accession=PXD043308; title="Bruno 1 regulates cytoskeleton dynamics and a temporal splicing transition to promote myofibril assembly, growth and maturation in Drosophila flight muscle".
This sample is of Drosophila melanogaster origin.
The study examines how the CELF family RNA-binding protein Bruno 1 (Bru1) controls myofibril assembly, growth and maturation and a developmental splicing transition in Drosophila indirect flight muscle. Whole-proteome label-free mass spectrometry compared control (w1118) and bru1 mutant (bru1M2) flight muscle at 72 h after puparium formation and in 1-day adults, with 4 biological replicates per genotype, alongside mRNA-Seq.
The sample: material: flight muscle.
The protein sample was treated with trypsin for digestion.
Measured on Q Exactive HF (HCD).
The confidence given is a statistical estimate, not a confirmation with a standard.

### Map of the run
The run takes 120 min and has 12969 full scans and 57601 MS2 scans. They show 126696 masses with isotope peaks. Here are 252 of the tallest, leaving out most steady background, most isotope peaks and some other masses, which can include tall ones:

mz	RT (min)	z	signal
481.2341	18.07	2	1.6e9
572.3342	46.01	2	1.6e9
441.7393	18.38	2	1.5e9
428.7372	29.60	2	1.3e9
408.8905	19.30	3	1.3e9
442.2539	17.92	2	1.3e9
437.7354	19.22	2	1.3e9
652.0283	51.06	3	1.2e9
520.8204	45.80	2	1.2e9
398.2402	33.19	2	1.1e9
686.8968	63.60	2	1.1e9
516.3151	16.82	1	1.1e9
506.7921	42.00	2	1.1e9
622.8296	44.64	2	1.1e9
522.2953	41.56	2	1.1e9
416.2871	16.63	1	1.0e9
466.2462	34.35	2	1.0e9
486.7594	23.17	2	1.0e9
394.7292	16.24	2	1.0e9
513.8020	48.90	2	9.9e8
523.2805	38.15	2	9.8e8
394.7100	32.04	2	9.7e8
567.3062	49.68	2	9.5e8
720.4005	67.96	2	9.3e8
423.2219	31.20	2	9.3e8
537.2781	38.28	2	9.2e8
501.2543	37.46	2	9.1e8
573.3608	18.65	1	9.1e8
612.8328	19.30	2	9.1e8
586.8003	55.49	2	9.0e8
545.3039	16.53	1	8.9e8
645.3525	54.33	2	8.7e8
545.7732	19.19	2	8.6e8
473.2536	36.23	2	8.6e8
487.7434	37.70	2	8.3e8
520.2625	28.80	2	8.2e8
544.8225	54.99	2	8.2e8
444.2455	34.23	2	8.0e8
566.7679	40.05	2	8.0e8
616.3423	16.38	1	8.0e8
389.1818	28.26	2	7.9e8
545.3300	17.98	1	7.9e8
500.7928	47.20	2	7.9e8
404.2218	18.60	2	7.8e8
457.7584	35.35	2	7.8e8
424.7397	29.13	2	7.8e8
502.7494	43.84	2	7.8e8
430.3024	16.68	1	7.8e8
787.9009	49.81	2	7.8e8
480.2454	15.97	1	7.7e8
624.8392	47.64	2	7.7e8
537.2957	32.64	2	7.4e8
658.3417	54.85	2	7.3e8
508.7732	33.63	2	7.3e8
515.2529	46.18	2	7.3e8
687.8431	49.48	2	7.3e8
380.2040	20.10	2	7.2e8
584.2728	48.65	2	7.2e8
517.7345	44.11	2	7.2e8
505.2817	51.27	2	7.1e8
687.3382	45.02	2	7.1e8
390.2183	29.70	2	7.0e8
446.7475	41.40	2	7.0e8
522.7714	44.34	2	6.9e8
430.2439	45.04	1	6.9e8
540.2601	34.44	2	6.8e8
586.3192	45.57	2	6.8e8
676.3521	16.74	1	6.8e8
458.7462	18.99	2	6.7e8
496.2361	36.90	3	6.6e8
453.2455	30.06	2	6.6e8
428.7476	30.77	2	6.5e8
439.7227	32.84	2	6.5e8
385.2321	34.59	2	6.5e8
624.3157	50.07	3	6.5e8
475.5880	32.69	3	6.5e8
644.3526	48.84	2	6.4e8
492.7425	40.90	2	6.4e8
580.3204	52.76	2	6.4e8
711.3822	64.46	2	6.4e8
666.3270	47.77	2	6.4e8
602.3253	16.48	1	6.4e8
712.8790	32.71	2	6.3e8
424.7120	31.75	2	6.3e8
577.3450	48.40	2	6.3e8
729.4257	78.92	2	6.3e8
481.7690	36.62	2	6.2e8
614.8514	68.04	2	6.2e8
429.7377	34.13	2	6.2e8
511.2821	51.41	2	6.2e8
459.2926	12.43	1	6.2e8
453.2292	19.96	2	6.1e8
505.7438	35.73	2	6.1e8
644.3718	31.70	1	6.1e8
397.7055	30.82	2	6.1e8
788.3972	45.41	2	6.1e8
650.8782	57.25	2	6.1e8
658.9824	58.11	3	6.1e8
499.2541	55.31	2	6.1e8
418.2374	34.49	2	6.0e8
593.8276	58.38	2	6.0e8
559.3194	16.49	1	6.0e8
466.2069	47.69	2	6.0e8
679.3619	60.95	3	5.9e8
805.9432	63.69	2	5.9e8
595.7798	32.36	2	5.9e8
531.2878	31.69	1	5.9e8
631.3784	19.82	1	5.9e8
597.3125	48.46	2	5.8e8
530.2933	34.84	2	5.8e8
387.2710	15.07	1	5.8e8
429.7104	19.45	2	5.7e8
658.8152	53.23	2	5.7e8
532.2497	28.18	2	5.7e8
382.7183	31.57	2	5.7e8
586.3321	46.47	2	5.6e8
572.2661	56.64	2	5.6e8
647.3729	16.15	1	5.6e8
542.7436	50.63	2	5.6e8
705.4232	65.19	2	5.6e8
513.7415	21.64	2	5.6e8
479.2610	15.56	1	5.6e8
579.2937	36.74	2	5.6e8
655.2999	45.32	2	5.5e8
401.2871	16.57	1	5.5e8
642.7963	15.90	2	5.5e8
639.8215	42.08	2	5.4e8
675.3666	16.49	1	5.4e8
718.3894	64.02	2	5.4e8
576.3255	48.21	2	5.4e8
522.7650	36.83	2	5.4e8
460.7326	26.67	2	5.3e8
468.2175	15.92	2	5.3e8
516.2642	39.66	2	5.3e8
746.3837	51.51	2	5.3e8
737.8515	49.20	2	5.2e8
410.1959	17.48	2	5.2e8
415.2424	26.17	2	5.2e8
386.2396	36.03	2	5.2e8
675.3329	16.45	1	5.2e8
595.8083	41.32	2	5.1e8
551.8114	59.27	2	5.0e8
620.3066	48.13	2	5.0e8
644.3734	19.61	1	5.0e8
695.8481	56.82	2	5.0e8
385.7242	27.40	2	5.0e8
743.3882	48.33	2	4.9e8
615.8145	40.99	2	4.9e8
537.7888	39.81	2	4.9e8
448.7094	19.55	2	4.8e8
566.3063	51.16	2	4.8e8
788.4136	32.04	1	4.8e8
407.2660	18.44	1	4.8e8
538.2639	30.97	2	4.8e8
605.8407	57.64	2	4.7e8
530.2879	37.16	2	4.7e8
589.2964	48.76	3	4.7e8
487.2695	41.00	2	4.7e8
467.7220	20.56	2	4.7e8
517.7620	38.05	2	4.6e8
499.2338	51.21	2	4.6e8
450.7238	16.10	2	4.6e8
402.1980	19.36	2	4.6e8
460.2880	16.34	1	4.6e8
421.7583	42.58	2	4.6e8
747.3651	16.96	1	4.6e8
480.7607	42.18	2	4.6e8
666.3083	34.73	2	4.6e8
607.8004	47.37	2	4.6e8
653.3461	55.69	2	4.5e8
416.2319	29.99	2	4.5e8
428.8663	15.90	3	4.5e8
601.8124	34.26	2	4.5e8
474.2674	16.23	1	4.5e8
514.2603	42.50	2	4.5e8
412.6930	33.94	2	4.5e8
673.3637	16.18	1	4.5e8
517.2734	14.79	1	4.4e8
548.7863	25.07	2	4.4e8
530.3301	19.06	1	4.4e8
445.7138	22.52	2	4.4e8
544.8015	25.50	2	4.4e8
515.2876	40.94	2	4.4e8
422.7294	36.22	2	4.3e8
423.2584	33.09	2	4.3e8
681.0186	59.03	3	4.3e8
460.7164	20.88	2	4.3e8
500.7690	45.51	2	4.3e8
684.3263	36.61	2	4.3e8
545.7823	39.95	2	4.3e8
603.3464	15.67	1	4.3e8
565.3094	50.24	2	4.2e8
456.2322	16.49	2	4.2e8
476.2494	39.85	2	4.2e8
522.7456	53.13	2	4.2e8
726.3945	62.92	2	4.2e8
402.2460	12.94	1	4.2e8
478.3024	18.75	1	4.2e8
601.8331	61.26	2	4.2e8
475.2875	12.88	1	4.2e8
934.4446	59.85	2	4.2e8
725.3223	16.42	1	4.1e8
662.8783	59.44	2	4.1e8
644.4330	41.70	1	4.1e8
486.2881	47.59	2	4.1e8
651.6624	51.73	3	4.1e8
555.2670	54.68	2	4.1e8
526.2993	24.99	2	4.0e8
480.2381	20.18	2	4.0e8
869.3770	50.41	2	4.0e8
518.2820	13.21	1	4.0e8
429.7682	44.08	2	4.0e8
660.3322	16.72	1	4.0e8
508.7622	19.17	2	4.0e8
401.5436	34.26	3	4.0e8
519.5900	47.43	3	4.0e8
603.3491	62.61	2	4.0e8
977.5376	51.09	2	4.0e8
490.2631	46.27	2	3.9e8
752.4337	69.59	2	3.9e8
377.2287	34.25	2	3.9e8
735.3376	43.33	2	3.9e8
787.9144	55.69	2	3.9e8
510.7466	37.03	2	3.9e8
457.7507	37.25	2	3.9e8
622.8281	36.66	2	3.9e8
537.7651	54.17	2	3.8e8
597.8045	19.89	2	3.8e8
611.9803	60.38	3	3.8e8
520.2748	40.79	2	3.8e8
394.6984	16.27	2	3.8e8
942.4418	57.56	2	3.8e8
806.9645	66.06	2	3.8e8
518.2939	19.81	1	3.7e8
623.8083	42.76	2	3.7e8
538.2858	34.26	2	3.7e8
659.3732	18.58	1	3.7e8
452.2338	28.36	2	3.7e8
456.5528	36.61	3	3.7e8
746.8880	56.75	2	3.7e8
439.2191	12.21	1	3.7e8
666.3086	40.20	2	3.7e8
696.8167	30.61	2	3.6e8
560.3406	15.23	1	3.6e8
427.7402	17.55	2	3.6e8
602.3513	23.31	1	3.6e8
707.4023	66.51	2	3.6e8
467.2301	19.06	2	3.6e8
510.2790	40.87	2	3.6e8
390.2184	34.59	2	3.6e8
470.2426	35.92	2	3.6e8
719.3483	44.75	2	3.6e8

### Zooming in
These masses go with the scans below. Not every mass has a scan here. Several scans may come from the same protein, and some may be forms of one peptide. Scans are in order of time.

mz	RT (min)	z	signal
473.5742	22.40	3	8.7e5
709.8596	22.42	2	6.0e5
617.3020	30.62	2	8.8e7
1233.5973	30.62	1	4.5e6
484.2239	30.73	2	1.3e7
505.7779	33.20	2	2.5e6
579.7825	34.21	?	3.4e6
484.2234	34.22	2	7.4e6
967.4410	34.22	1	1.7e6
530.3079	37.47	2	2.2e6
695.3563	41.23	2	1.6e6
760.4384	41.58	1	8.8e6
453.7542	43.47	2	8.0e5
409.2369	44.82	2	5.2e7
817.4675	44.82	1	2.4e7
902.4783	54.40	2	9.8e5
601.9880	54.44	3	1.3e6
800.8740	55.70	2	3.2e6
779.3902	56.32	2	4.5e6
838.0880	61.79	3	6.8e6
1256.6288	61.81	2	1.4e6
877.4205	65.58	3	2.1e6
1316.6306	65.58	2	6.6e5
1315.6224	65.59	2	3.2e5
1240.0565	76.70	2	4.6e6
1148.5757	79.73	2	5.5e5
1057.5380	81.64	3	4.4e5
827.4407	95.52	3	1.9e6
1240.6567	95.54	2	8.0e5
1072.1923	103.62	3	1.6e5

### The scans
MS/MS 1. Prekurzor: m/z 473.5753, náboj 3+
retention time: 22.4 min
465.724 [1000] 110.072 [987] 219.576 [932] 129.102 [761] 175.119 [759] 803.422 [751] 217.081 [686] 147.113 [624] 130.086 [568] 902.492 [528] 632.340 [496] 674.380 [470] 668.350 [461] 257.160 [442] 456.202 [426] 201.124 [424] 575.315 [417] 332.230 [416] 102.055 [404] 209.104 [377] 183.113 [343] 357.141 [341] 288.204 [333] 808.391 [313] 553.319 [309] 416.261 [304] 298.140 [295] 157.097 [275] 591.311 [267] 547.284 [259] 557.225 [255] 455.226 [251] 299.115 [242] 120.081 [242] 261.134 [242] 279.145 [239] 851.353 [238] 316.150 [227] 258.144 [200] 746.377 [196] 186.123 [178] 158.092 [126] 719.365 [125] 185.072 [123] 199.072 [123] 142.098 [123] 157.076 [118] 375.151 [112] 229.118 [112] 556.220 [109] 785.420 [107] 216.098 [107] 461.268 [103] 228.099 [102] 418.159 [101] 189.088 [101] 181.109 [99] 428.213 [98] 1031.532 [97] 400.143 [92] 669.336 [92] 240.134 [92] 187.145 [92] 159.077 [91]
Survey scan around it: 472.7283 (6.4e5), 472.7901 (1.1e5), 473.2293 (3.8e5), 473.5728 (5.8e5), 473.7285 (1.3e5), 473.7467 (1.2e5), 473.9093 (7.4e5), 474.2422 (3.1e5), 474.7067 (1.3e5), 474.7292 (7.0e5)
Annotated peaks:
m/z 147.113: y_1
m/z 332.230: y_2
m/z 461.268: y_3
m/z 575.315: y_4
m/z 674.380: y_5
m/z 803.422: y_6
m/z 902.492: y_7
m/z 1031.532: y_8
m/z 157.097: b_2
m/z 130.086: y_1-NH3
m/z 785.420: y_6-H2O
m/z 129.102: a_2
m/z 186.123: a_3
m/z 298.140: internal SEV-H2O
m/z 316.150: internal SEV
m/z 102.055: Imm-E
Likeliest peptide: VGGSSEVEVNEK[Carbamidomethyl]K (75%); or another sequence or form (25%)
From: Heat shock protein 60A (Hsp60A, O02649), if the peptide is right

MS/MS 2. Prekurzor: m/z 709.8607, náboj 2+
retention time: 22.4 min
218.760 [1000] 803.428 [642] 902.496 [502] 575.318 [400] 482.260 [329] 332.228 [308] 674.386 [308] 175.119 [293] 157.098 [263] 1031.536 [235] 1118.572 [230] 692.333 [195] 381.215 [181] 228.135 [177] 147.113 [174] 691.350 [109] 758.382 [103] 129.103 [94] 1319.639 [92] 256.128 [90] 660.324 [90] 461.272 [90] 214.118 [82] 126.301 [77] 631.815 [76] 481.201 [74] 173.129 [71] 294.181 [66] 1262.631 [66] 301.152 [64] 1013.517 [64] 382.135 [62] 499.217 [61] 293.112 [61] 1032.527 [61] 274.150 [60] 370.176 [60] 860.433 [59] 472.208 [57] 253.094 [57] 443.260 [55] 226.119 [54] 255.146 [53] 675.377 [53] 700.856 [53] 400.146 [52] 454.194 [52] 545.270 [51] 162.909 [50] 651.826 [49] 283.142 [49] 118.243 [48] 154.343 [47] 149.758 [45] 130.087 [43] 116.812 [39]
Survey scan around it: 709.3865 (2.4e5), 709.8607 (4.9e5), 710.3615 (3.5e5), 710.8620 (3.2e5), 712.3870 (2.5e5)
Annotated peaks:
m/z 147.113: y_1
m/z 332.228: y_2
m/z 461.272: y_3
m/z 575.318: y_4
m/z 674.386: y_5
m/z 803.428: y_6
m/z 902.496: y_7
m/z 1031.536: y_8
m/z 1118.572: y_9
m/z 1262.631: y_11
m/z 631.815: y_11²⁺
m/z 1319.639: y_12
m/z 660.324: y_12²⁺
m/z 157.098: b_2
m/z 214.118: b_3
m/z 301.152: b_4
m/z 130.087: y_1-NH3
m/z 443.260: y_3-H2O
m/z 1013.517: y_8-H2O
m/z 283.142: b_4-H2O
m/z 370.176: b_5-H2O
m/z 499.217: b_6-H2O
m/z 129.103: a_2
m/z 700.856: prec-H2O²⁺
m/z 472.208: internal EVNE
Likeliest peptide: VGGSSEVEVNEK[Carbamidomethyl]K (90%)
From: Heat shock protein 60A (Hsp60A, O02649)

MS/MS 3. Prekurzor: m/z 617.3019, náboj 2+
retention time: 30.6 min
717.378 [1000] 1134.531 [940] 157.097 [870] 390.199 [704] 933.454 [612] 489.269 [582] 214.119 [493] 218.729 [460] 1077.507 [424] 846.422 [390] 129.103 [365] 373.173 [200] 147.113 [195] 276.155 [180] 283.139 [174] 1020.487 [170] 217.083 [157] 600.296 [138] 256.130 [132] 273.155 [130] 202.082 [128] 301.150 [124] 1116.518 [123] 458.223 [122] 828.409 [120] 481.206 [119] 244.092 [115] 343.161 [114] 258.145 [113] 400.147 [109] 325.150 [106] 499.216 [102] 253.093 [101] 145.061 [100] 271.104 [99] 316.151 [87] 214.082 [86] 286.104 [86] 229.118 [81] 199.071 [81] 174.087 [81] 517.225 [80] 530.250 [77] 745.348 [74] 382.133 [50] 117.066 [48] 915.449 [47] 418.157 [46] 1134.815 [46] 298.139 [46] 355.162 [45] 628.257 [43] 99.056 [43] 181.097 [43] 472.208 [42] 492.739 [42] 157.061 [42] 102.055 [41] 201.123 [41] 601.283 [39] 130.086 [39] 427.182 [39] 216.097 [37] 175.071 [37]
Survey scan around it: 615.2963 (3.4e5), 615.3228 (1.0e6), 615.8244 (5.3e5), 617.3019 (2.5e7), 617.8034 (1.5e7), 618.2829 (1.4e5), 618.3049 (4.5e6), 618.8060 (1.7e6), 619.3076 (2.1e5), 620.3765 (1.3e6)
Against scan 2, the neutral mass is about 185.12 Da lighter. Recurring here: that scan's b_2, b_3, b_4 and y_1. Shifted by that mass: scan 2's y_3 to 276.155 (y_2 here), y_4 to 390.199 (y_3 here), y_5 to 489.269 (y_4 here), y_7 to 717.378 (y_6 here), y_8 to 846.422 (y_7 here).
Annotated peaks:
m/z 147.113: y_1
m/z 276.155: y_2
m/z 390.199: y_3
m/z 489.269: y_4
m/z 717.378: y_6
m/z 846.422: y_7
m/z 933.454: y_8
m/z 1020.487: y_9
m/z 1077.507: y_10
m/z 1134.531: y_11
m/z 157.097: b_2
m/z 214.119: b_3
m/z 301.150: b_4
m/z 517.225: b_6
m/z 130.086: y_1-NH3
m/z 258.145: y_2-H2O
m/z 373.173: y_3-NH3
m/z 600.296: y_5-H2O
m/z 601.283: y_5-NH3
m/z 828.409: y_7-H2O
m/z 915.449: y_8-H2O
m/z 458.223: y_8-H2O²⁺
m/z 530.250: y_10-H2O²⁺
m/z 1116.518: y_11-H2O
m/z 283.139: b_4-H2O
m/z 499.216: b_6-H2O
m/z 129.103: a_2
m/z 273.155: a_4
m/z 117.066: internal GS-CO
m/z 145.061: internal GS
m/z 157.061: internal SS-H2O
m/z 175.071: internal SS
m/z 199.071: internal SE-H2O
m/z 201.123: internal EV-CO
m/z 202.082: internal GGS
m/z 216.097: internal NE-CO
m/z 217.083: internal SE
m/z 229.118: internal EV
m/z 244.092: internal NE
m/z 298.139: internal SEV-H2O
m/z 316.151: internal SEV
m/z 325.150: internal EVN-H2O
m/z 343.161: internal EVN
m/z 102.055: Imm-E
Likeliest peptide: VGGSSEVEVNEK (99%)
From: Heat shock protein 60A (Hsp60A, O02649)

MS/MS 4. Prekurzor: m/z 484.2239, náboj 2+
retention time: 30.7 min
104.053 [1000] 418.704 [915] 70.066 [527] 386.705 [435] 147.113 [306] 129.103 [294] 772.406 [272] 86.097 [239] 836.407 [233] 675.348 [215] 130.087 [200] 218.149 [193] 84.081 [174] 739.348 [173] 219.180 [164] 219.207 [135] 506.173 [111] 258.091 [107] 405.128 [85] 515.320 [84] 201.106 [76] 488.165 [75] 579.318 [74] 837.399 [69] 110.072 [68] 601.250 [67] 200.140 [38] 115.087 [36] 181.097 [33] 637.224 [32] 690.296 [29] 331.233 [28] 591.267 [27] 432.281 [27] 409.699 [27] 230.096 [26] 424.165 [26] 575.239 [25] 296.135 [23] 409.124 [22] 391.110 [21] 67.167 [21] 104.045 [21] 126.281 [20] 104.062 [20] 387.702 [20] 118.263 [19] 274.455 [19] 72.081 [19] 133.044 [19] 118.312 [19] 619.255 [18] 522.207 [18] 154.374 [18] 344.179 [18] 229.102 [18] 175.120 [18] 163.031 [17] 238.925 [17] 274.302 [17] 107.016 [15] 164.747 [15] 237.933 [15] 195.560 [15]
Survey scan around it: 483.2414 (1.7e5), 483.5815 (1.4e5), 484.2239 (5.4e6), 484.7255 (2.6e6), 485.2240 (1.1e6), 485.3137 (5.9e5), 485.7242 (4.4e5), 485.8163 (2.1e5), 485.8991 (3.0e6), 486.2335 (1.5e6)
Annotated peaks:
m/z 147.113: y_1
m/z 218.149: y_2
m/z 331.233: y_3
m/z 432.281: y_4
m/z 579.318: y_5
m/z 739.348: y_6
m/z 836.407: y_7
m/z 418.704: y_7²⁺
m/z 229.102: b_2
m/z 637.224: b_5
m/z 129.103: y_1-H2O
m/z 130.087: y_1-NH3
m/z 200.140: y_2-H2O
m/z 515.320: y_5-CH4SO
m/z 675.348: y_6-CH4SO
m/z 772.406: y_7-CH4SO
m/z 386.705: y_7-CH4SO²⁺
m/z 409.699: y_7-H2O²⁺
m/z 201.106: a_2
m/z 230.096: internal PC[Carbamidomethyl]-CO
m/z 258.091: internal PC[Carbamidomethyl]
m/z 391.110: internal C[Carbamidomethyl]M[Oxidation]T-H2O
m/z 405.128: internal PC[Carbamidomethyl]M[Oxidation]
m/z 409.124: internal C[Carbamidomethyl]M[Oxidation]T
m/z 506.173: internal PC[Carbamidomethyl]M[Oxidation]T
m/z 522.207: internal C[Carbamidomethyl]M[Oxidation]TI
m/z 619.255: internal PC[Carbamidomethyl]M[Oxidation]TI
m/z 690.296: internal PC[Carbamidomethyl]M[Oxidation]TIA
m/z 70.066: Imm-P
m/z 84.081: Imm-K-NH3
m/z 86.097: Imm-L/I
m/z 104.053: Imm-M
m/z 133.044: Imm-C(cam)
Likeliest peptide: MPC[Carbamidomethyl]M[Oxidation]TIAK (99%)
From: Heat shock protein 60A (Hsp60A, O02649)

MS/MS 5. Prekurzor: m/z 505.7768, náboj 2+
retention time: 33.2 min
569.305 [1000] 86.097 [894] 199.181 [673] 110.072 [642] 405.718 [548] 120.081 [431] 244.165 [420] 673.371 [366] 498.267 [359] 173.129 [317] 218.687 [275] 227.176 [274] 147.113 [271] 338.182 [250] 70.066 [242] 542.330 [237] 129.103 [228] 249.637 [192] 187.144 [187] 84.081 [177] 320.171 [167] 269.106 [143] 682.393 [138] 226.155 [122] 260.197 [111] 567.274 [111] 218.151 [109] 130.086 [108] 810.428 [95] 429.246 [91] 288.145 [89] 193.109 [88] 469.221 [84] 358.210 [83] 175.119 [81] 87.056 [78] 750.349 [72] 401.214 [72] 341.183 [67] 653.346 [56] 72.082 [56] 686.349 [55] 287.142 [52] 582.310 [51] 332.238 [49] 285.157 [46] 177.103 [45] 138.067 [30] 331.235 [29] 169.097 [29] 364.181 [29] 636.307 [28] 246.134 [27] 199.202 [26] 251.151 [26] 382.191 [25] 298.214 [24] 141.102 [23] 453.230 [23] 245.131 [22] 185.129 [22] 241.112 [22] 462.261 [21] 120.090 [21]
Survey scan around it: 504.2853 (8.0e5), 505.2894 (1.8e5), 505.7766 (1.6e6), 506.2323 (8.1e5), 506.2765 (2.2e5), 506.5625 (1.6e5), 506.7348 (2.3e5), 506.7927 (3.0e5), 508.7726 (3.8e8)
Annotated peaks:
m/z 147.113: y_1
m/z 244.165: y_2
m/z 358.210: y_3
m/z 429.246: y_4
m/z 542.330: y_5
m/z 673.371: y_6
m/z 810.428: y_7
m/z 405.718: y_7²⁺
m/z 462.261: y_8²⁺
m/z 338.182: b_3
m/z 469.221: b_4
m/z 582.310: b_5
m/z 653.346: b_6
m/z 129.103: y_1-H2O
m/z 130.086: y_1-NH3
m/z 226.155: y_2-H2O
m/z 341.183: y_3-NH3
m/z 320.171: b_3-H2O
m/z 173.129: a_2
m/z 185.129: internal LA
m/z 241.112: internal HM-CO
m/z 245.131: internal ML
m/z 251.151: internal LH
m/z 269.106: internal HM
m/z 382.191: internal LHM
m/z 453.230: internal HMLA
m/z 70.066: Imm-P
m/z 84.081: Imm-K-NH3
m/z 86.097: Imm-L/I
m/z 87.056: Imm-N
m/z 110.072: Imm-H
Likeliest peptide: SLHMLANPK (99%)
From: Large ribosomal subunit protein uL15m (mRpL15, Q8T9L3)

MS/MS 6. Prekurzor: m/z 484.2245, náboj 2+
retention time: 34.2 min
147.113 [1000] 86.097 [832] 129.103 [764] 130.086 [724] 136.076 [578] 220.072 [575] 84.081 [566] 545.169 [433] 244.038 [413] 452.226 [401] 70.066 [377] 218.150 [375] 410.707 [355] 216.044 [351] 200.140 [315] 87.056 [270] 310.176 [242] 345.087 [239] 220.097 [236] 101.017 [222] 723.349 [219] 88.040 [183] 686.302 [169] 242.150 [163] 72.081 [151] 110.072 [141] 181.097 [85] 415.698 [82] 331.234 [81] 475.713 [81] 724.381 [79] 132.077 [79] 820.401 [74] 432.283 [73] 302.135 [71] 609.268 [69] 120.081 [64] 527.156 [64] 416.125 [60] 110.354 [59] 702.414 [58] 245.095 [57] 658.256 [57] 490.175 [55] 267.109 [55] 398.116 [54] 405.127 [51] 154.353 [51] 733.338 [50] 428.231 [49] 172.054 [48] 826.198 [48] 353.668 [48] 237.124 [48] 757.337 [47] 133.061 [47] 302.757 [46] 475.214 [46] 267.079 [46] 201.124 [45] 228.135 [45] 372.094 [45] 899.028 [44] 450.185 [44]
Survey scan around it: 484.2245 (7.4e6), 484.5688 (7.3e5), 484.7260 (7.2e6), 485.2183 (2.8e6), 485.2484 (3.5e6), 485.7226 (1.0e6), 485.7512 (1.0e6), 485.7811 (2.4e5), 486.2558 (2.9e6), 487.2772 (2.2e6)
The same precursor as scan 4, but 4 min later. A modification may sit on another residue here, which would move the fragments between the two sites. The peaks in common include that scan's y_1, y_2, y_3 and y_4.
Annotated peaks:
m/z 147.113: y_1
m/z 218.150: y_2
m/z 331.234: y_3
m/z 432.283: y_4
m/z 723.349: y_6
m/z 820.401: y_7
m/z 410.707: y_7²⁺
m/z 245.095: b_2
m/z 405.127: b_3
m/z 129.103: y_1-H2O
m/z 130.086: y_1-NH3
m/z 200.140: y_2-H2O
m/z 201.124: y_2-NH3
m/z 353.668: y_6-NH3²⁺
m/z 181.097: b_2-CH4SO
m/z 686.302: b_6-CH4SO
m/z 757.337: b_7-CH4SO
m/z 452.226: prec-CH4SO²⁺
m/z 475.214: prec-H2O²⁺
m/z 475.713: prec-NH3²⁺
m/z 70.066: Imm-P
m/z 84.081: Imm-K-NH3
m/z 86.097: Imm-L/I
Likeliest peptide: M[Oxidation]PC[Carbamidomethyl]MTIAK (99%)
From: Heat shock protein 60A (Hsp60A, O02649)

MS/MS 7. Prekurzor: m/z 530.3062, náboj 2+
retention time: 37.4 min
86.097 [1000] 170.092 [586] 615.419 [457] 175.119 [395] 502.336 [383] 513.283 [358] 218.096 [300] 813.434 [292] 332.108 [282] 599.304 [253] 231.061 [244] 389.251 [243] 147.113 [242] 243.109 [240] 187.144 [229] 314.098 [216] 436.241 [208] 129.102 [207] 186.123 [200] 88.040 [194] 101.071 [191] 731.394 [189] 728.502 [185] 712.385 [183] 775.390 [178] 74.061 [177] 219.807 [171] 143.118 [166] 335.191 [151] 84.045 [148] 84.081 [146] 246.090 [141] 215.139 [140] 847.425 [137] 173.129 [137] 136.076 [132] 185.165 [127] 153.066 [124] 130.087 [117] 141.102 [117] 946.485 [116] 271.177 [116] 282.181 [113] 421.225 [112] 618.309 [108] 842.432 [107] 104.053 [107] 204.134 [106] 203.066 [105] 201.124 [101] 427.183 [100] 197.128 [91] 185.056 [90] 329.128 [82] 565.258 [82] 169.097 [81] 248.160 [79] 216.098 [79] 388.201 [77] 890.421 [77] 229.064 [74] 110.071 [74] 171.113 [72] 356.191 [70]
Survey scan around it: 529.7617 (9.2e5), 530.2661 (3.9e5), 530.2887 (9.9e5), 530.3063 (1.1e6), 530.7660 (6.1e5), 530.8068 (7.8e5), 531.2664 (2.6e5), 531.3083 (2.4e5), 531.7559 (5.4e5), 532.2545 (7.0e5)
Annotated peaks:
m/z 147.113: y_1
m/z 204.134: y_2
m/z 389.251: y_3
m/z 502.336: y_4
m/z 615.419: y_5
m/z 728.502: y_6
m/z 231.061: b_2
m/z 332.108: b_3
m/z 129.102: y_1-H2O
m/z 130.087: y_1-NH3
m/z 186.123: y_2-H2O
m/z 314.098: b_3-H2O
m/z 427.183: b_4-H2O
m/z 88.040: a_1
m/z 203.066: a_2
m/z 74.061: Imm-T
m/z 84.081: Imm-K-NH3
m/z 86.097: Imm-L/I
Likeliest peptide: DDTLLLK[Carbamidomethyl]GK (90%)
From: Heat shock protein 60A (Hsp60A, O02649)

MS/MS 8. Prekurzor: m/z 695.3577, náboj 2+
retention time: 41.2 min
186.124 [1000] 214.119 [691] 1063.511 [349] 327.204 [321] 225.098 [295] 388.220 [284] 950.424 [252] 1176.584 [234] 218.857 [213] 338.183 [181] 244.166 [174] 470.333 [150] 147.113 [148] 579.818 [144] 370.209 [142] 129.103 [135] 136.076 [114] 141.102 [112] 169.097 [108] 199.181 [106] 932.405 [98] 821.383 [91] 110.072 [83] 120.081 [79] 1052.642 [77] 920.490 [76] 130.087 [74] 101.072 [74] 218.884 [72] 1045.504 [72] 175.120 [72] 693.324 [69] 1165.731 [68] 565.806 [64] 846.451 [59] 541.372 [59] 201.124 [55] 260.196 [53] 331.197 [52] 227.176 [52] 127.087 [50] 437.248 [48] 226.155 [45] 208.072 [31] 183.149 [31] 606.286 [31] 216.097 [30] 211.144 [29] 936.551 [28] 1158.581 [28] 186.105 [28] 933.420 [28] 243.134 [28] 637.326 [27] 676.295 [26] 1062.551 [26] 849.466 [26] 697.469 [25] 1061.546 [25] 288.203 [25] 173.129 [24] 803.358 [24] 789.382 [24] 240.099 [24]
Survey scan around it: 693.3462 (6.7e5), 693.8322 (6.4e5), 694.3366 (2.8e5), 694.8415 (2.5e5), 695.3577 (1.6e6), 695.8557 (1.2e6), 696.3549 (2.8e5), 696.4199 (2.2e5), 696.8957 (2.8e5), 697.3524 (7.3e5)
Annotated peaks:
m/z 147.113: y_1
m/z 244.166: y_2
m/z 331.197: y_3
m/z 388.220: y_4
m/z 606.286: y_5
m/z 693.324: y_6
m/z 821.383: y_7
m/z 950.424: y_8
m/z 1063.511: y_9
m/z 1176.584: y_10
m/z 214.119: b_2
m/z 327.204: b_3
m/z 129.103: y_1-H2O
m/z 130.087: y_1-NH3
m/z 226.155: y_2-H2O
m/z 370.209: y_4-H2O
m/z 676.295: y_6-NH3
m/z 803.358: y_7-H2O
m/z 932.405: y_8-H2O
m/z 1045.504: y_9-H2O
m/z 1158.581: y_10-H2O
m/z 186.124: a_2
m/z 199.181: internal II-CO
m/z 216.097: internal QS
m/z 227.176: internal II
m/z 243.134: internal IE
m/z 101.072: Imm-Q
Likeliest peptide: NVIIEQSW[Dioxidation]GSPK (90%)
From: Heat shock protein 60A (Hsp60A, O02649) (or a close relative)

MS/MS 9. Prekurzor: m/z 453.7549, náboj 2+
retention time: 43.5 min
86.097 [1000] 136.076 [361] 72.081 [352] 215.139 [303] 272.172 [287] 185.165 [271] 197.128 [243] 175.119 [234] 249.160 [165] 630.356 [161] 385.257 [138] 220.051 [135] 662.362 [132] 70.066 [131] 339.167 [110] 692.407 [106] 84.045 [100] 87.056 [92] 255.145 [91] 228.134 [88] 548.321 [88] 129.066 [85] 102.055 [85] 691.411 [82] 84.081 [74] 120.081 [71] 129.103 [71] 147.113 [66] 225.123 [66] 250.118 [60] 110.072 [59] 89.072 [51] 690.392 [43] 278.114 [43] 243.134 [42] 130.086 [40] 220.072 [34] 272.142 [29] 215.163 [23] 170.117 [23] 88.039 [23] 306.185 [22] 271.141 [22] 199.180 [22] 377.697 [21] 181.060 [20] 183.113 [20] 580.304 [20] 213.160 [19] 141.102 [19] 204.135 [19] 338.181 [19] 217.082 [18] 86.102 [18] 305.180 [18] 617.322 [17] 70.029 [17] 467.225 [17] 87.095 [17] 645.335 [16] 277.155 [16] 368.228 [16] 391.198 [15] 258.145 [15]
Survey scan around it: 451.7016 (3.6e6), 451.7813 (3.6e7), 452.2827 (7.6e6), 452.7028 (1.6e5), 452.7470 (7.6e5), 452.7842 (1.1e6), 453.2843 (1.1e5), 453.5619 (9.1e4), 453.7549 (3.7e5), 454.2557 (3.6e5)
Annotated peaks:
m/z 175.119: y_1
m/z 338.181: y_2
m/z 467.225: y_3
m/z 580.304: y_4
m/z 228.134: b_2
m/z 72.081: Imm-V
m/z 84.045: Imm-E-H2O
m/z 86.097: Imm-L/I
m/z 87.056: Imm-N
m/z 102.055: Imm-E
m/z 136.076: Imm-Y
Likeliest peptide: INVIEYR (55%); or another sequence or form (45%)
From: Lethal (3) 80Fj, isoform A (l(3)80Fj, Q7PLL6), if the peptide is right

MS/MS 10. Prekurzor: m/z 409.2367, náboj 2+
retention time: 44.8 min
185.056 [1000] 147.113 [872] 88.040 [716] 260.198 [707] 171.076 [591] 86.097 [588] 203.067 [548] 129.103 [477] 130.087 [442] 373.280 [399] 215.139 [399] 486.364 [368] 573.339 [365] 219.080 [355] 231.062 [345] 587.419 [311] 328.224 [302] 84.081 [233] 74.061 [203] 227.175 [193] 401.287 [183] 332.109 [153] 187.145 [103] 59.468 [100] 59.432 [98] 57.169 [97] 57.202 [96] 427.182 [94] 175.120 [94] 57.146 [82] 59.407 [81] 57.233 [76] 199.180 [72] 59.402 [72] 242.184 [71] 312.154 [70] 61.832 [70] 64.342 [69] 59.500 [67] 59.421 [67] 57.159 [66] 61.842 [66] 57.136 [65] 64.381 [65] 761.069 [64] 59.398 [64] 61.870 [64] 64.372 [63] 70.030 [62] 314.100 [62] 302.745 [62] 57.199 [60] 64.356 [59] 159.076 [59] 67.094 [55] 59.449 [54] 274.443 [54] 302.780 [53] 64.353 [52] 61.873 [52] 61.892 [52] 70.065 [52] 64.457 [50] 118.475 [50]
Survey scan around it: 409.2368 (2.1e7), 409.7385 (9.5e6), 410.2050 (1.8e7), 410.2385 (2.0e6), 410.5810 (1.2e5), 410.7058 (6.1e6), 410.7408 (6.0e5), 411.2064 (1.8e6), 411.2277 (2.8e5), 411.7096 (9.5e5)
Against scan 7, the neutral mass is about 242.14 Da lighter. The peaks in common include that scan's b_2, b_3 and y_1. Moved by the same mass: that scan's y_4 to 260.198 (y_2 here), y_5 to 373.280 (y_3 here), y_6 to 486.364 (y_4 here).
Annotated peaks:
m/z 147.113: y_1
m/z 260.198: y_2
m/z 373.280: y_3
m/z 486.364: y_4
m/z 587.419: y_5
m/z 231.062: b_2
m/z 332.109: b_3
m/z 129.103: y_1-H2O
m/z 130.087: y_1-NH3
m/z 242.184: y_2-H2O
m/z 314.100: b_3-H2O
m/z 427.182: b_4-H2O
m/z 88.040: a_1
m/z 203.067: a_2
m/z 187.145: internal TL-CO
m/z 199.180: internal LL-CO
m/z 215.139: internal TL
m/z 227.175: internal LL
m/z 328.224: internal TLL
m/z 74.061: Imm-T
m/z 84.081: Imm-K-NH3
m/z 86.097: Imm-L/I
Likeliest peptide: DDTLLLK (98%)
From: Heat shock protein 60A (Hsp60A, O02649)

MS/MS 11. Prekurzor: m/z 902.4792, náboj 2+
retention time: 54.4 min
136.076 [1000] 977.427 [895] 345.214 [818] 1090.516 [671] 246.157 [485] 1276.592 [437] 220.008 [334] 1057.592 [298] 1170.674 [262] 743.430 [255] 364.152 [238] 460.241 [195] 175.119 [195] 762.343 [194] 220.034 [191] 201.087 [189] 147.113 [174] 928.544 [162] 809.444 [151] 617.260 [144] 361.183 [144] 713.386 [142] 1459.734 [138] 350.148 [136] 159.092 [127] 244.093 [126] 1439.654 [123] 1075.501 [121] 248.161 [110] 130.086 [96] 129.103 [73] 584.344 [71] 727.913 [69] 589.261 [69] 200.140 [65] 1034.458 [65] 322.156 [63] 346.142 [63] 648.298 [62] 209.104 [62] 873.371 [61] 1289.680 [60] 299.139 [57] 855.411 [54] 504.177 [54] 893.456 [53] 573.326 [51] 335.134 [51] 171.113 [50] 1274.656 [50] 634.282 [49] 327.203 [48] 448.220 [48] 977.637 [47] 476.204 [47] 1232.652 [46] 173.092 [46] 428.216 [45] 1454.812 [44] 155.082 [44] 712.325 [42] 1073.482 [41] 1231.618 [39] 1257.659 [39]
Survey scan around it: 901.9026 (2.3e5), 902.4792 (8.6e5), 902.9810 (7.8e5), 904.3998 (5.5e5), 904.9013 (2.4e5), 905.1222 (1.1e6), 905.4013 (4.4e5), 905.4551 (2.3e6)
Annotated peaks:
m/z 147.113: y_1
m/z 248.161: y_2
m/z 345.214: y_3
m/z 460.241: y_4
m/z 573.326: y_5
m/z 743.430: y_7
m/z 928.544: y_8
m/z 1057.592: y_9
m/z 1170.674: y_10
m/z 1454.812: y_13
m/z 727.913: y_13²⁺
m/z 809.444: y_14²⁺
m/z 634.282: b_6
m/z 1231.618: b_11
m/z 1459.734: b_13
m/z 129.103: y_1-H2O
m/z 130.086: y_1-NH3
m/z 327.203: y_3-H2O
m/z 504.177: b_5-NH3
m/z 617.260: b_6-NH3
m/z 171.113: internal GI
m/z 335.134: internal YGN
m/z 448.220: internal YGNL
m/z 136.076: Imm-Y
Likeliest peptide: GEYGNLIEK[Carbamidomethyl]GIIDPTK (75%); or another sequence or form (25%)
From: Heat shock protein 60A (Hsp60A, O02649), if the peptide is right

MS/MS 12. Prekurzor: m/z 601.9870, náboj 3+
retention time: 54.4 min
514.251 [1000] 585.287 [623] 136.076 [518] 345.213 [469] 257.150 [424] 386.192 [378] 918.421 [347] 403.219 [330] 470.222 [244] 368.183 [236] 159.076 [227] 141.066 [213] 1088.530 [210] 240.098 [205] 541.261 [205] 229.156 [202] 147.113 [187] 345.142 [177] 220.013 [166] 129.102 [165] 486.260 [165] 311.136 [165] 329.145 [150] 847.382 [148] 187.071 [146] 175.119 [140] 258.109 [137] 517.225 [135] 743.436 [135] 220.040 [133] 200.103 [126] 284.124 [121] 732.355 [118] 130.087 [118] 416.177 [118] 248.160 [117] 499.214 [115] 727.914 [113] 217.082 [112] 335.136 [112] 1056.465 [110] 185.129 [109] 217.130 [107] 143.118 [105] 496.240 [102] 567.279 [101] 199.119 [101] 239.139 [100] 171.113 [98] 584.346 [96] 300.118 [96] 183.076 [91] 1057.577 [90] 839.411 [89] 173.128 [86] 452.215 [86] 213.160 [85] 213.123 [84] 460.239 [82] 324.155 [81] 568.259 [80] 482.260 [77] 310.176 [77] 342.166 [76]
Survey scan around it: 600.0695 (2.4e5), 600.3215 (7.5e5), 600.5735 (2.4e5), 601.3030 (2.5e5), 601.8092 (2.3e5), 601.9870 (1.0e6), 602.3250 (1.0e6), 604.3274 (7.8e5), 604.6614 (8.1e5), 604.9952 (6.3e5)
Annotated peaks:
m/z 147.113: y_1
m/z 248.160: y_2
m/z 345.213: y_3
m/z 460.239: y_4
m/z 743.436: y_7
m/z 727.914: y_13²⁺
m/z 187.071: b_2
m/z 129.102: y_1-H2O
m/z 130.087: y_1-NH3
m/z 159.076: a_2
m/z 136.076: Imm-Y
Likeliest peptide: GEYGNLIEK[Carbamidomethyl]GIIDPTK (65%); or GEYGNLIE[Carbamidomethyl]KGIIDPTK (5%); or another sequence or form (30%)
Same sequence; the site is what is uncertain.
From: Heat shock protein 60A (Hsp60A, O02649), if the peptide is right

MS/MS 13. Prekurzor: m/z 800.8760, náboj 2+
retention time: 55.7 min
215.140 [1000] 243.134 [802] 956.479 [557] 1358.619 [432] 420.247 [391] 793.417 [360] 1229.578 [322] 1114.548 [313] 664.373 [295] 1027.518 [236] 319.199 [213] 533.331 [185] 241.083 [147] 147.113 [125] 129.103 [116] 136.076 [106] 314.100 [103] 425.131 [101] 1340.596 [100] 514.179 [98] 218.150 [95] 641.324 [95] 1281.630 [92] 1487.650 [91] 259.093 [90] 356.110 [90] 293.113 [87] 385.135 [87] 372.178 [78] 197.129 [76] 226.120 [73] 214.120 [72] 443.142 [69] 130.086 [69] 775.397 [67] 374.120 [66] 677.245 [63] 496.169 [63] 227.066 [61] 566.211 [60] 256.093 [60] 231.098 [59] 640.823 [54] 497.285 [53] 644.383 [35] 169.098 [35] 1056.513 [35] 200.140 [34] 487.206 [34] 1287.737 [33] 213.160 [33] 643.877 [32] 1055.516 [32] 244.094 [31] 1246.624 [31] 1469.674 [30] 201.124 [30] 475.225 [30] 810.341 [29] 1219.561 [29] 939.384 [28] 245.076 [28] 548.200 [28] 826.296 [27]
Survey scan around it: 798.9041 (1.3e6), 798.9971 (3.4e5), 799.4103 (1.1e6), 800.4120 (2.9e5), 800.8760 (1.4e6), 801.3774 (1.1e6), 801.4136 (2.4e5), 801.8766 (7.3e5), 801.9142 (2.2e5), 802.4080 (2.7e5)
Annotated peaks:
m/z 147.113: y_1
m/z 218.150: y_2
m/z 319.199: y_3
m/z 420.247: y_4
m/z 533.331: y_5
m/z 664.373: y_6
m/z 793.417: y_7
m/z 956.479: y_8
m/z 1027.518: y_9
m/z 1114.548: y_10
m/z 1229.578: y_11
m/z 1358.619: y_12
m/z 1487.650: y_13
m/z 243.134: b_2
m/z 372.178: b_3
m/z 487.206: b_4
m/z 129.103: y_1-H2O
m/z 130.086: y_1-NH3
m/z 200.140: y_2-H2O
m/z 201.124: y_2-NH3
m/z 775.397: y_7-H2O
m/z 215.140: a_2
m/z 227.066: internal ED-H2O
m/z 231.098: internal EE-CO
m/z 241.083: internal EE-H2O
m/z 245.076: internal ED
m/z 259.093: internal EE
m/z 293.113: internal YE
m/z 356.110: internal EED-H2O
m/z 374.120: internal EED
m/z 475.225: internal EMLT
m/z 136.076: Imm-Y
Likeliest peptide: IEEDSAYEMLTTAK (99%)
From: Large ribosomal subunit protein uL15m (mRpL15, Q8T9L3)

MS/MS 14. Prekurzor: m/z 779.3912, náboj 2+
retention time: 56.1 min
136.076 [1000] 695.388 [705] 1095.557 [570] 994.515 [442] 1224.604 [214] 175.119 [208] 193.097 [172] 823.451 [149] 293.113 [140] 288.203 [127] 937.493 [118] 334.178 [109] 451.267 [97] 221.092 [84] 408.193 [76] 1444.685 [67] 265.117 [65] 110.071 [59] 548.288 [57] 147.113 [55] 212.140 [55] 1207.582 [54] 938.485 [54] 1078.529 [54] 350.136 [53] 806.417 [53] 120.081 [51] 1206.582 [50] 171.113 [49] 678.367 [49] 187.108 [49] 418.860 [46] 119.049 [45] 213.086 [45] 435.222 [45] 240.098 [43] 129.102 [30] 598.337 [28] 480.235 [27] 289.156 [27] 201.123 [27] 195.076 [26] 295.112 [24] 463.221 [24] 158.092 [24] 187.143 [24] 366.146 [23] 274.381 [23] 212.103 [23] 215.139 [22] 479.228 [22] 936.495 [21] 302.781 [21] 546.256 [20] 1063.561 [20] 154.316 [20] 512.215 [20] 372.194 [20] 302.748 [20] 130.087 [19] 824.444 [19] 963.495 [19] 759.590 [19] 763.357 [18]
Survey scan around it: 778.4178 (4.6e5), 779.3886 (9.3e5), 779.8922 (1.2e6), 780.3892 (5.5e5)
Annotated peaks:
m/z 175.119: y_1
m/z 288.203: y_2
m/z 451.267: y_3
m/z 598.337: y_4
m/z 695.388: y_5
m/z 823.451: y_6
m/z 937.493: y_7
m/z 994.515: y_8
m/z 1095.557: y_9
m/z 548.288: y_9²⁺
m/z 1224.604: y_10
m/z 1444.685: y_12
m/z 171.113: b_2
m/z 334.178: b_3
m/z 463.221: b_4
m/z 158.092: y_1-NH3
m/z 678.367: y_5-NH3
m/z 806.417: y_6-NH3
m/z 1078.529: y_9-NH3
m/z 1206.582: y_10-H2O
m/z 1207.582: y_10-NH3
m/z 546.256: b_5-H2O
m/z 435.222: a_4
m/z 193.097: internal GY-CO
m/z 221.092: internal GY
m/z 265.117: internal YE-CO
m/z 293.113: internal YE
m/z 350.136: internal GYE
m/z 408.193: internal PFY
m/z 120.081: Imm-F
m/z 136.076: Imm-Y
Likeliest peptide: LGYETGNQPFYLR (99%)
From: Large ribosomal subunit protein uL15m (mRpL15, Q8T9L3)

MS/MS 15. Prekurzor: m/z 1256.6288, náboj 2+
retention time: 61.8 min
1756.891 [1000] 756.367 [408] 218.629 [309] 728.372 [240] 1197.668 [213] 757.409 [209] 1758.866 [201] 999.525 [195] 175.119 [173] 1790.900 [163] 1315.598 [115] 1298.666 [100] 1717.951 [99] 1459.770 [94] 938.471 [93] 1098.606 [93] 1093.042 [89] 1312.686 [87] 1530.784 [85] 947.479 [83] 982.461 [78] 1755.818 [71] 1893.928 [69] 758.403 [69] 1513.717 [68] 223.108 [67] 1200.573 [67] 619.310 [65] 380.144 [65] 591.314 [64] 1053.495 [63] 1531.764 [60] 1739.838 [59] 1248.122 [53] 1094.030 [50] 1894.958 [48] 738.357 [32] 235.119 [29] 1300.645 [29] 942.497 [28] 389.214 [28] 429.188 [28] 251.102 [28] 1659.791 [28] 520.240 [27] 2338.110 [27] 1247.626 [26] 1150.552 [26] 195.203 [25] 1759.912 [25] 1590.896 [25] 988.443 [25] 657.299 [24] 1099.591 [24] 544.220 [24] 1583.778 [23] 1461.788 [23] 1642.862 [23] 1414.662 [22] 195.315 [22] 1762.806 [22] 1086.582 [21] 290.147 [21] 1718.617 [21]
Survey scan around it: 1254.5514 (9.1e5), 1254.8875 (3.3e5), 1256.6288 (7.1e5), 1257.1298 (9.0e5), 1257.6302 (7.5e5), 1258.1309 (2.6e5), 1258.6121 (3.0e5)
Annotated peaks:
m/z 175.119: y_1
m/z 290.147: y_2
m/z 389.214: y_3
m/z 757.409: y_7
m/z 942.497: y_9
m/z 999.525: y_10
m/z 1098.606: y_11
m/z 1197.668: y_12
m/z 1312.686: y_13
m/z 1459.770: y_14
m/z 1530.784: y_15
m/z 1756.891: y_17
m/z 1893.928: y_18
m/z 947.479: y_18²⁺
m/z 1093.042: y_21²⁺
m/z 1150.552: y_22²⁺
m/z 619.310: b_6
m/z 756.367: b_7
m/z 982.461: b_9
m/z 1053.495: b_10
m/z 1200.573: b_11
m/z 1315.598: b_12
m/z 1414.662: b_13
m/z 1513.717: b_14
m/z 1755.818: b_17
m/z 2338.110: b_23
m/z 1739.838: y_17-NH3
m/z 938.471: y_18-H2O²⁺
m/z 738.357: b_7-H2O
m/z 591.314: a_6
m/z 728.372: a_7
m/z 1247.626: prec-H2O²⁺
m/z 1248.122: prec-NH3²⁺
m/z 235.119: internal HP
m/z 429.188: internal SGFH
Likeliest peptide: LVDSGFHPEAFDVVGGQPTAVVDR (99%)
From: Translocon-associated protein subunit beta (SsRbeta, Q9VUZ0)

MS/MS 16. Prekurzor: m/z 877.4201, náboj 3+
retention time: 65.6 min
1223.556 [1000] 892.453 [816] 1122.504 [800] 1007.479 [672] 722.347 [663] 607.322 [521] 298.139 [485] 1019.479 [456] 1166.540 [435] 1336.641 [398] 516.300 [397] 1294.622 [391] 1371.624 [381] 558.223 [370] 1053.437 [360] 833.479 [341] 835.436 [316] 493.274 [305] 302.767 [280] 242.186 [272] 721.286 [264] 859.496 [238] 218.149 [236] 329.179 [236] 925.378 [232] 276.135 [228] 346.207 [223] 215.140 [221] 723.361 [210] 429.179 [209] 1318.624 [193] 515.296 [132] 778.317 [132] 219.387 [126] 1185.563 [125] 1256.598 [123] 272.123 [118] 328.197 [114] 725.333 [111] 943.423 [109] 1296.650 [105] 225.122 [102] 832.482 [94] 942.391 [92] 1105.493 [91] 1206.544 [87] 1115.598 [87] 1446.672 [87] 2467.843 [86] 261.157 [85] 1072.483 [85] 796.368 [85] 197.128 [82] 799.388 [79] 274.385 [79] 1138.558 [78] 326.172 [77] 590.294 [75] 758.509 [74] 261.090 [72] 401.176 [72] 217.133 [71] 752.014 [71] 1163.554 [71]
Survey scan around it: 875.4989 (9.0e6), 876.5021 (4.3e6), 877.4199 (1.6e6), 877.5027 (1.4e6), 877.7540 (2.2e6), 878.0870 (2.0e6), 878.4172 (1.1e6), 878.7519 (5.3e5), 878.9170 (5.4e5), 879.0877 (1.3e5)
Annotated peaks:
m/z 218.149: y_2
m/z 346.207: y_3
m/z 493.274: y_4
m/z 607.322: y_5
m/z 722.347: y_6
m/z 835.436: y_7
m/z 892.453: y_8
m/z 1007.479: y_9
m/z 1122.504: y_10
m/z 1223.556: y_11
m/z 1336.641: y_12
m/z 242.186: b_2
m/z 799.388: b_7
m/z 1019.479: b_9
m/z 1166.540: b_10
m/z 1294.622: b_11
m/z 328.197: y_3-H2O
m/z 329.179: y_3-NH3
m/z 590.294: y_5-NH3
m/z 1105.493: y_10-NH3
m/z 1206.544: y_11-NH3
m/z 1318.624: y_12-H2O
m/z 1446.672: y_13-H2O
m/z 197.128: b_4-NH3²⁺
m/z 261.157: b_5-H2O²⁺
m/z 1138.558: a_10
m/z 215.140: internal LT
m/z 261.090: internal EM
m/z 276.135: internal FQ
m/z 298.139: internal PAE
m/z 429.179: internal PAEM
m/z 558.223: internal PAEME
m/z 721.286: internal PAEMEY
Likeliest peptide: LKPAEMEYGFQLTDDGLDNFQAK (99%)
From: Large ribosomal subunit protein uL15m (mRpL15, Q8T9L3)
Apparently also in the isolation window: GDVIDALEFAHDYYK (2+), giving b_3 272.123, y_7 943.423, y_9 1185.563, y_10 1256.598, y_11 1371.624

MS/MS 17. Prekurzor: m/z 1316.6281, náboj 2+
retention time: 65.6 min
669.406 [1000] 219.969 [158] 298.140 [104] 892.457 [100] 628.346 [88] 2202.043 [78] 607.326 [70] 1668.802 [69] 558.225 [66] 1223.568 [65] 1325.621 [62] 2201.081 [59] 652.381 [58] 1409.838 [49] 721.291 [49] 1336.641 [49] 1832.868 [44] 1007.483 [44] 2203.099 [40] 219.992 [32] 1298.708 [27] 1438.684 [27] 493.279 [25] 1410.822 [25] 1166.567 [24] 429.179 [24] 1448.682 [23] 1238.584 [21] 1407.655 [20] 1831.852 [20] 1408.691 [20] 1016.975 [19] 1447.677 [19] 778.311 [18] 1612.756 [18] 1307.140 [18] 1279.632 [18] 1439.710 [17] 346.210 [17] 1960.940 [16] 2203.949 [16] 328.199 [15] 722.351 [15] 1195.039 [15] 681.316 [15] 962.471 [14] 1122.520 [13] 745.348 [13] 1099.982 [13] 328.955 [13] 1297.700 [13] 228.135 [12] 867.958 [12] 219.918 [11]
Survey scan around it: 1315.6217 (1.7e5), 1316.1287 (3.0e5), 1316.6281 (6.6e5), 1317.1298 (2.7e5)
Annotated peaks:
m/z 346.210: y_3
m/z 493.279: y_4
m/z 607.326: y_5
m/z 722.351: y_6
m/z 892.457: y_8
m/z 1007.483: y_9
m/z 1122.520: y_10
m/z 1223.568: y_11
m/z 1336.641: y_12
m/z 1668.802: y_15
m/z 1831.852: y_16
m/z 1960.940: y_17
m/z 1195.039: y_21²⁺
m/z 962.471: b_8
m/z 1166.567: b_10
m/z 328.199: y_3-H2O
m/z 1447.677: y_13-NH3
m/z 2203.949: y_19-NH3
m/z 1307.140: prec-NH3²⁺
m/z 1448.682: y_13-NH3 iso1
m/z 1832.868: y_16 iso1
Likeliest peptide: LKPAEMEYGFQLTDDGLDNFQAK via the M+2 peak (95%)
From: Large ribosomal subunit protein uL15m (mRpL15, Q8T9L3)

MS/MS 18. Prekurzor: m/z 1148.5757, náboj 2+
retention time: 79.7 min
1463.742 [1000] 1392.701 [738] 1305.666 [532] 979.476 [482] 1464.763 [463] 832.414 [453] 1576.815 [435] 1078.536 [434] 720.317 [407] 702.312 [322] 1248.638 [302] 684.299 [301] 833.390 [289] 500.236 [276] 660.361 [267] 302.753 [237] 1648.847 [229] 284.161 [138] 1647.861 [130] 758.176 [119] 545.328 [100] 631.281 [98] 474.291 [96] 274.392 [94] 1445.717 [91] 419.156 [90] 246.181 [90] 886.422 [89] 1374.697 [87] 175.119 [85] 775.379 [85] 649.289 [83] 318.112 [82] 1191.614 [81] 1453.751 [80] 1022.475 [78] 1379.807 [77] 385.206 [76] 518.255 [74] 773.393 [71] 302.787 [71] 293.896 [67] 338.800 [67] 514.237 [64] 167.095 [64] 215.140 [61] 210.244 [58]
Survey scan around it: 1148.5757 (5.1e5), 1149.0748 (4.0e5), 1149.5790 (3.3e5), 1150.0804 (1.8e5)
Annotated peaks:
m/z 246.181: y_2
m/z 474.291: y_4
m/z 545.328: y_5
m/z 660.361: y_6
m/z 775.379: y_7
m/z 832.414: y_8
m/z 979.476: y_9
m/z 1078.536: y_10
m/z 1191.614: y_11
m/z 1248.638: y_12
m/z 1305.666: y_13
m/z 1392.701: y_14
m/z 1463.742: y_15
m/z 1576.815: y_16
m/z 1647.861: y_17
m/z 518.255: b_5
m/z 649.289: b_6
m/z 720.317: b_7
m/z 1464.763: b_15
m/z 1374.697: y_14-H2O
m/z 1445.717: y_15-H2O
m/z 284.161: b_3-H2O
m/z 385.206: b_4-H2O
m/z 500.236: b_5-H2O
m/z 631.281: b_6-H2O
m/z 702.312: b_7-H2O
m/z 886.422: b_9-H2O
m/z 215.140: internal TL
m/z 318.112: internal DMA
m/z 419.156: internal TDMA
Likeliest peptide: STLTDMAIASGGIVFGDDADLVK (99%)
From: Heat shock protein 60A (Hsp60A, O02649)

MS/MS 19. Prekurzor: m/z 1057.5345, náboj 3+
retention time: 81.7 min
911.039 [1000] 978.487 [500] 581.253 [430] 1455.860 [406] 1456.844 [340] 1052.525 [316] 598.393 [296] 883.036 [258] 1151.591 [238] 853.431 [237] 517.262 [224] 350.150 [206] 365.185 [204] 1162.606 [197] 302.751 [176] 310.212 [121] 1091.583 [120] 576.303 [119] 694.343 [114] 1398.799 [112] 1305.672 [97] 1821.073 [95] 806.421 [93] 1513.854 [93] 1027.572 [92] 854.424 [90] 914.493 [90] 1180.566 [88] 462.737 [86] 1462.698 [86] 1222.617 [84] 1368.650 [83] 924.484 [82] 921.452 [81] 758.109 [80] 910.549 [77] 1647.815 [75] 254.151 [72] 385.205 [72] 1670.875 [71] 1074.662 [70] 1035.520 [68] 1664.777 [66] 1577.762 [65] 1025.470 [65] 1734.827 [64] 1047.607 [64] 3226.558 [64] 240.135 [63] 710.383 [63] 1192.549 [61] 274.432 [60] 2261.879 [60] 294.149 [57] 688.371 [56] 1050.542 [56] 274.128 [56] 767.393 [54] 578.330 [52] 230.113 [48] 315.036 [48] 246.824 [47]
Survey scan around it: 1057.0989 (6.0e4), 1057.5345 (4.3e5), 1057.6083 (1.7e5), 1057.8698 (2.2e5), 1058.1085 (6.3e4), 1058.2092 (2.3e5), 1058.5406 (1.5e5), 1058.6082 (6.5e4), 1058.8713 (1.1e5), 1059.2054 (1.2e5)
Annotated peaks:
m/z 294.149: y_2
m/z 365.185: y_3
m/z 581.253: y_5
m/z 694.343: y_6
m/z 978.487: y_9
m/z 1091.583: y_10
m/z 1162.606: y_11
m/z 1462.698: y_14
m/z 1647.815: y_16
m/z 1734.827: y_17
m/z 385.205: b_4
m/z 853.431: b_8
m/z 924.484: b_9
m/z 1052.525: b_10
m/z 1151.591: b_11
m/z 1222.617: b_12
m/z 517.262: y_5-CH4SO
m/z 914.493: y_9-CH4SO
m/z 1027.572: y_10-CH4SO
m/z 1035.520: b_10-NH3
m/z 1305.672: b_13-H2O
Likeliest peptide: PVSTPEEIAQVATISANGDQAIGNLISEAM[Oxidation]K (99%)
From: Heat shock protein 60A (Hsp60A, O02649)

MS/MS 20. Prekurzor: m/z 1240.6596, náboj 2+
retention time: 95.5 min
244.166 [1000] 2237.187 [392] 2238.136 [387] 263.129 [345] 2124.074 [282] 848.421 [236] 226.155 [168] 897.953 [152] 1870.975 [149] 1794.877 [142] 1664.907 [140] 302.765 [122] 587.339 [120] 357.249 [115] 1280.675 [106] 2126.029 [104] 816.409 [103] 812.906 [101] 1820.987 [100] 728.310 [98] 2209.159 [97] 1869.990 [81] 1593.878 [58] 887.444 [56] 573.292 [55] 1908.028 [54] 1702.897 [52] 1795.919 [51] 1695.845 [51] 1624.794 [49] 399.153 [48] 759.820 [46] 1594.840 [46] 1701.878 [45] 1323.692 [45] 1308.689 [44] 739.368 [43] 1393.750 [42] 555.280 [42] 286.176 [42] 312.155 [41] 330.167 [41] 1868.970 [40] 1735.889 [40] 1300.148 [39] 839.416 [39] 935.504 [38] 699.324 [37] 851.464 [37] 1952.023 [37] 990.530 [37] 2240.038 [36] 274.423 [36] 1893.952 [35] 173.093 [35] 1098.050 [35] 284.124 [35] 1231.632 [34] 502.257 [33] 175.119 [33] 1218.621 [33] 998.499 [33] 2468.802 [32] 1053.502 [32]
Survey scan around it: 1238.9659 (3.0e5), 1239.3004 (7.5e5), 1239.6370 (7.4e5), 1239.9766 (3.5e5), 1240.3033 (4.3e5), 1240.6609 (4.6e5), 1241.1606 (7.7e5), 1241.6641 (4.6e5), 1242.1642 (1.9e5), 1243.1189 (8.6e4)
Annotated peaks:
m/z 244.166: y_2
m/z 357.249: y_3
m/z 587.339: y_5
m/z 1280.675: y_12
m/z 1393.750: y_13
m/z 1593.878: y_15
m/z 1664.907: y_16
m/z 1820.987: y_18
m/z 1908.028: y_19
m/z 173.093: b_2
m/z 286.176: b_3
m/z 502.257: b_5
m/z 573.292: b_6
m/z 816.409: b_9
m/z 887.444: b_10
m/z 1624.794: b_17
m/z 1695.845: b_18
m/z 1794.877: b_19
m/z 1893.952: b_20
m/z 2124.074: b_22
m/z 2237.187: b_23
m/z 226.155: y_2-H2O
m/z 990.530: y_9-NH3
m/z 555.280: b_6-H2O
m/z 699.324: b_8-H2O
m/z 2209.159: a_23
m/z 1231.632: prec-H2O²⁺
m/z 312.155: internal ITD-H2O
m/z 330.167: internal ITD
Likeliest peptide: TAITDASGVASLLTTAEAVVTEIPK and a sodium ion in place of a proton (+21.982 Da), position not fixed by the fragments (90%)
From: Heat shock protein 60A (Hsp60A, O02649)

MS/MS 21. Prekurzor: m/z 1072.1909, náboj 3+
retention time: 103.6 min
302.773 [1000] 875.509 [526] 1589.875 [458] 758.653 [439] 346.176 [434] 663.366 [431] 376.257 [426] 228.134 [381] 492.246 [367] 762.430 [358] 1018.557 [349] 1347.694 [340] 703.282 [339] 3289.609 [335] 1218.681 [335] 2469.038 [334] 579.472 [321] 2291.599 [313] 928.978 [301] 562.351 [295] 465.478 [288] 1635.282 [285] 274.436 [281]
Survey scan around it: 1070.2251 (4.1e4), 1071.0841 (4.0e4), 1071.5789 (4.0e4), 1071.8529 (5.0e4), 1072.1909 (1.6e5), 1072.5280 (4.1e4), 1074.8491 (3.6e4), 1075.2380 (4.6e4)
Annotated peaks: none
Likeliest peptide: unassigned

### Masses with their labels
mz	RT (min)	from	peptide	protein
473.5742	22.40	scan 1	VGGSSEVEVNEK[Carbamidomethyl]K (uncertain)	Hsp60A, if the peptide is right
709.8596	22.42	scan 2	VGGSSEVEVNEK[Carbamidomethyl]K	Hsp60A
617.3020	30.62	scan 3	VGGSSEVEVNEK	Hsp60A
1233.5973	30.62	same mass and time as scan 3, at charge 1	VGGSSEVEVNEK	Hsp60A
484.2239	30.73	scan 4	MPC[Carbamidomethyl]M[Oxidation]TIAK	Hsp60A
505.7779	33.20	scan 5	SLHMLANPK	mRpL15
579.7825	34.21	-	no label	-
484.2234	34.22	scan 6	M[Oxidation]PC[Carbamidomethyl]MTIAK	Hsp60A
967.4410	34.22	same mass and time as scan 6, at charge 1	M[Oxidation]PC[Carbamidomethyl]MTIAK	Hsp60A
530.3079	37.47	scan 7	DDTLLLK[Carbamidomethyl]GK	Hsp60A
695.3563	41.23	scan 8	NVIIEQSW[Dioxidation]GSPK	Hsp60A (or a close relative)
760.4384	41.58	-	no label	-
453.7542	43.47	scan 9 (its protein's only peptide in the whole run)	INVIEYR (uncertain)	l(3)80Fj, if the peptide is right (rests on one peptide)
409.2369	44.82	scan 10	DDTLLLK	Hsp60A
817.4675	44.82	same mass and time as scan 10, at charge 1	DDTLLLK	Hsp60A
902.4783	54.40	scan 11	GEYGNLIEK[Carbamidomethyl]GIIDPTK (uncertain)	Hsp60A, if the peptide is right
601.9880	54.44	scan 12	GEYGNLIEK[Carbamidomethyl]GIIDPTK (uncertain)	Hsp60A, if the peptide is right
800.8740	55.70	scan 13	IEEDSAYEMLTTAK	mRpL15
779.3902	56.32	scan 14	LGYETGNQPFYLR	mRpL15
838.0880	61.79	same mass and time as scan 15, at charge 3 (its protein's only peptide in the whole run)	LVDSGFHPEAFDVVGGQPTAVVDR	SsRbeta (rests on one peptide)
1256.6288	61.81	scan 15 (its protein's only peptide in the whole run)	LVDSGFHPEAFDVVGGQPTAVVDR	SsRbeta (rests on one peptide)
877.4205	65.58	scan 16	LKPAEMEYGFQLTDDGLDNFQAK	mRpL15
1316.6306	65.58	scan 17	LKPAEMEYGFQLTDDGLDNFQAK via the M+2 peak	mRpL15
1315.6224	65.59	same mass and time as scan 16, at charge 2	LKPAEMEYGFQLTDDGLDNFQAK	mRpL15
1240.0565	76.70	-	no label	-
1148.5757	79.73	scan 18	STLTDMAIASGGIVFGDDADLVK	Hsp60A
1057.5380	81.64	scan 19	PVSTPEEIAQVATISANGDQAIGNLISEAM[Oxidation]K	Hsp60A
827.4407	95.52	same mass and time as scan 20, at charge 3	TAITDASGVASLLTTAEAVVTEIPK with a sodium ion in place of a proton (+21.982 Da) (unlocalised)	Hsp60A
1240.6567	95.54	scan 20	TAITDASGVASLLTTAEAVVTEIPK plus a sodium ion in place of a proton (+21.982 Da), site not determined	Hsp60A
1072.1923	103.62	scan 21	no label	-

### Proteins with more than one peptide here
- Scans 2, 3, 4, 6, 7, 8, 10, 18, 19 and 20: 9 peptides of Heat shock protein 60A (Hsp60A, O02649). These scans cover residues 57-68, 157-187, 307-329, 349-357, 402-414, 470-477 and 523-547 of its 573 residues. 1 of the peptides could also come from a close relative. Scans 1, 11 and 12 may belong here too.
- Scans 5, 13, 14, 16 and 17: 4 peptides of Large ribosomal subunit protein uL15m (mRpL15, Q8T9L3). These scans cover residues 64-76, 128-150, 182-190 and 246-259 of its 286 residues.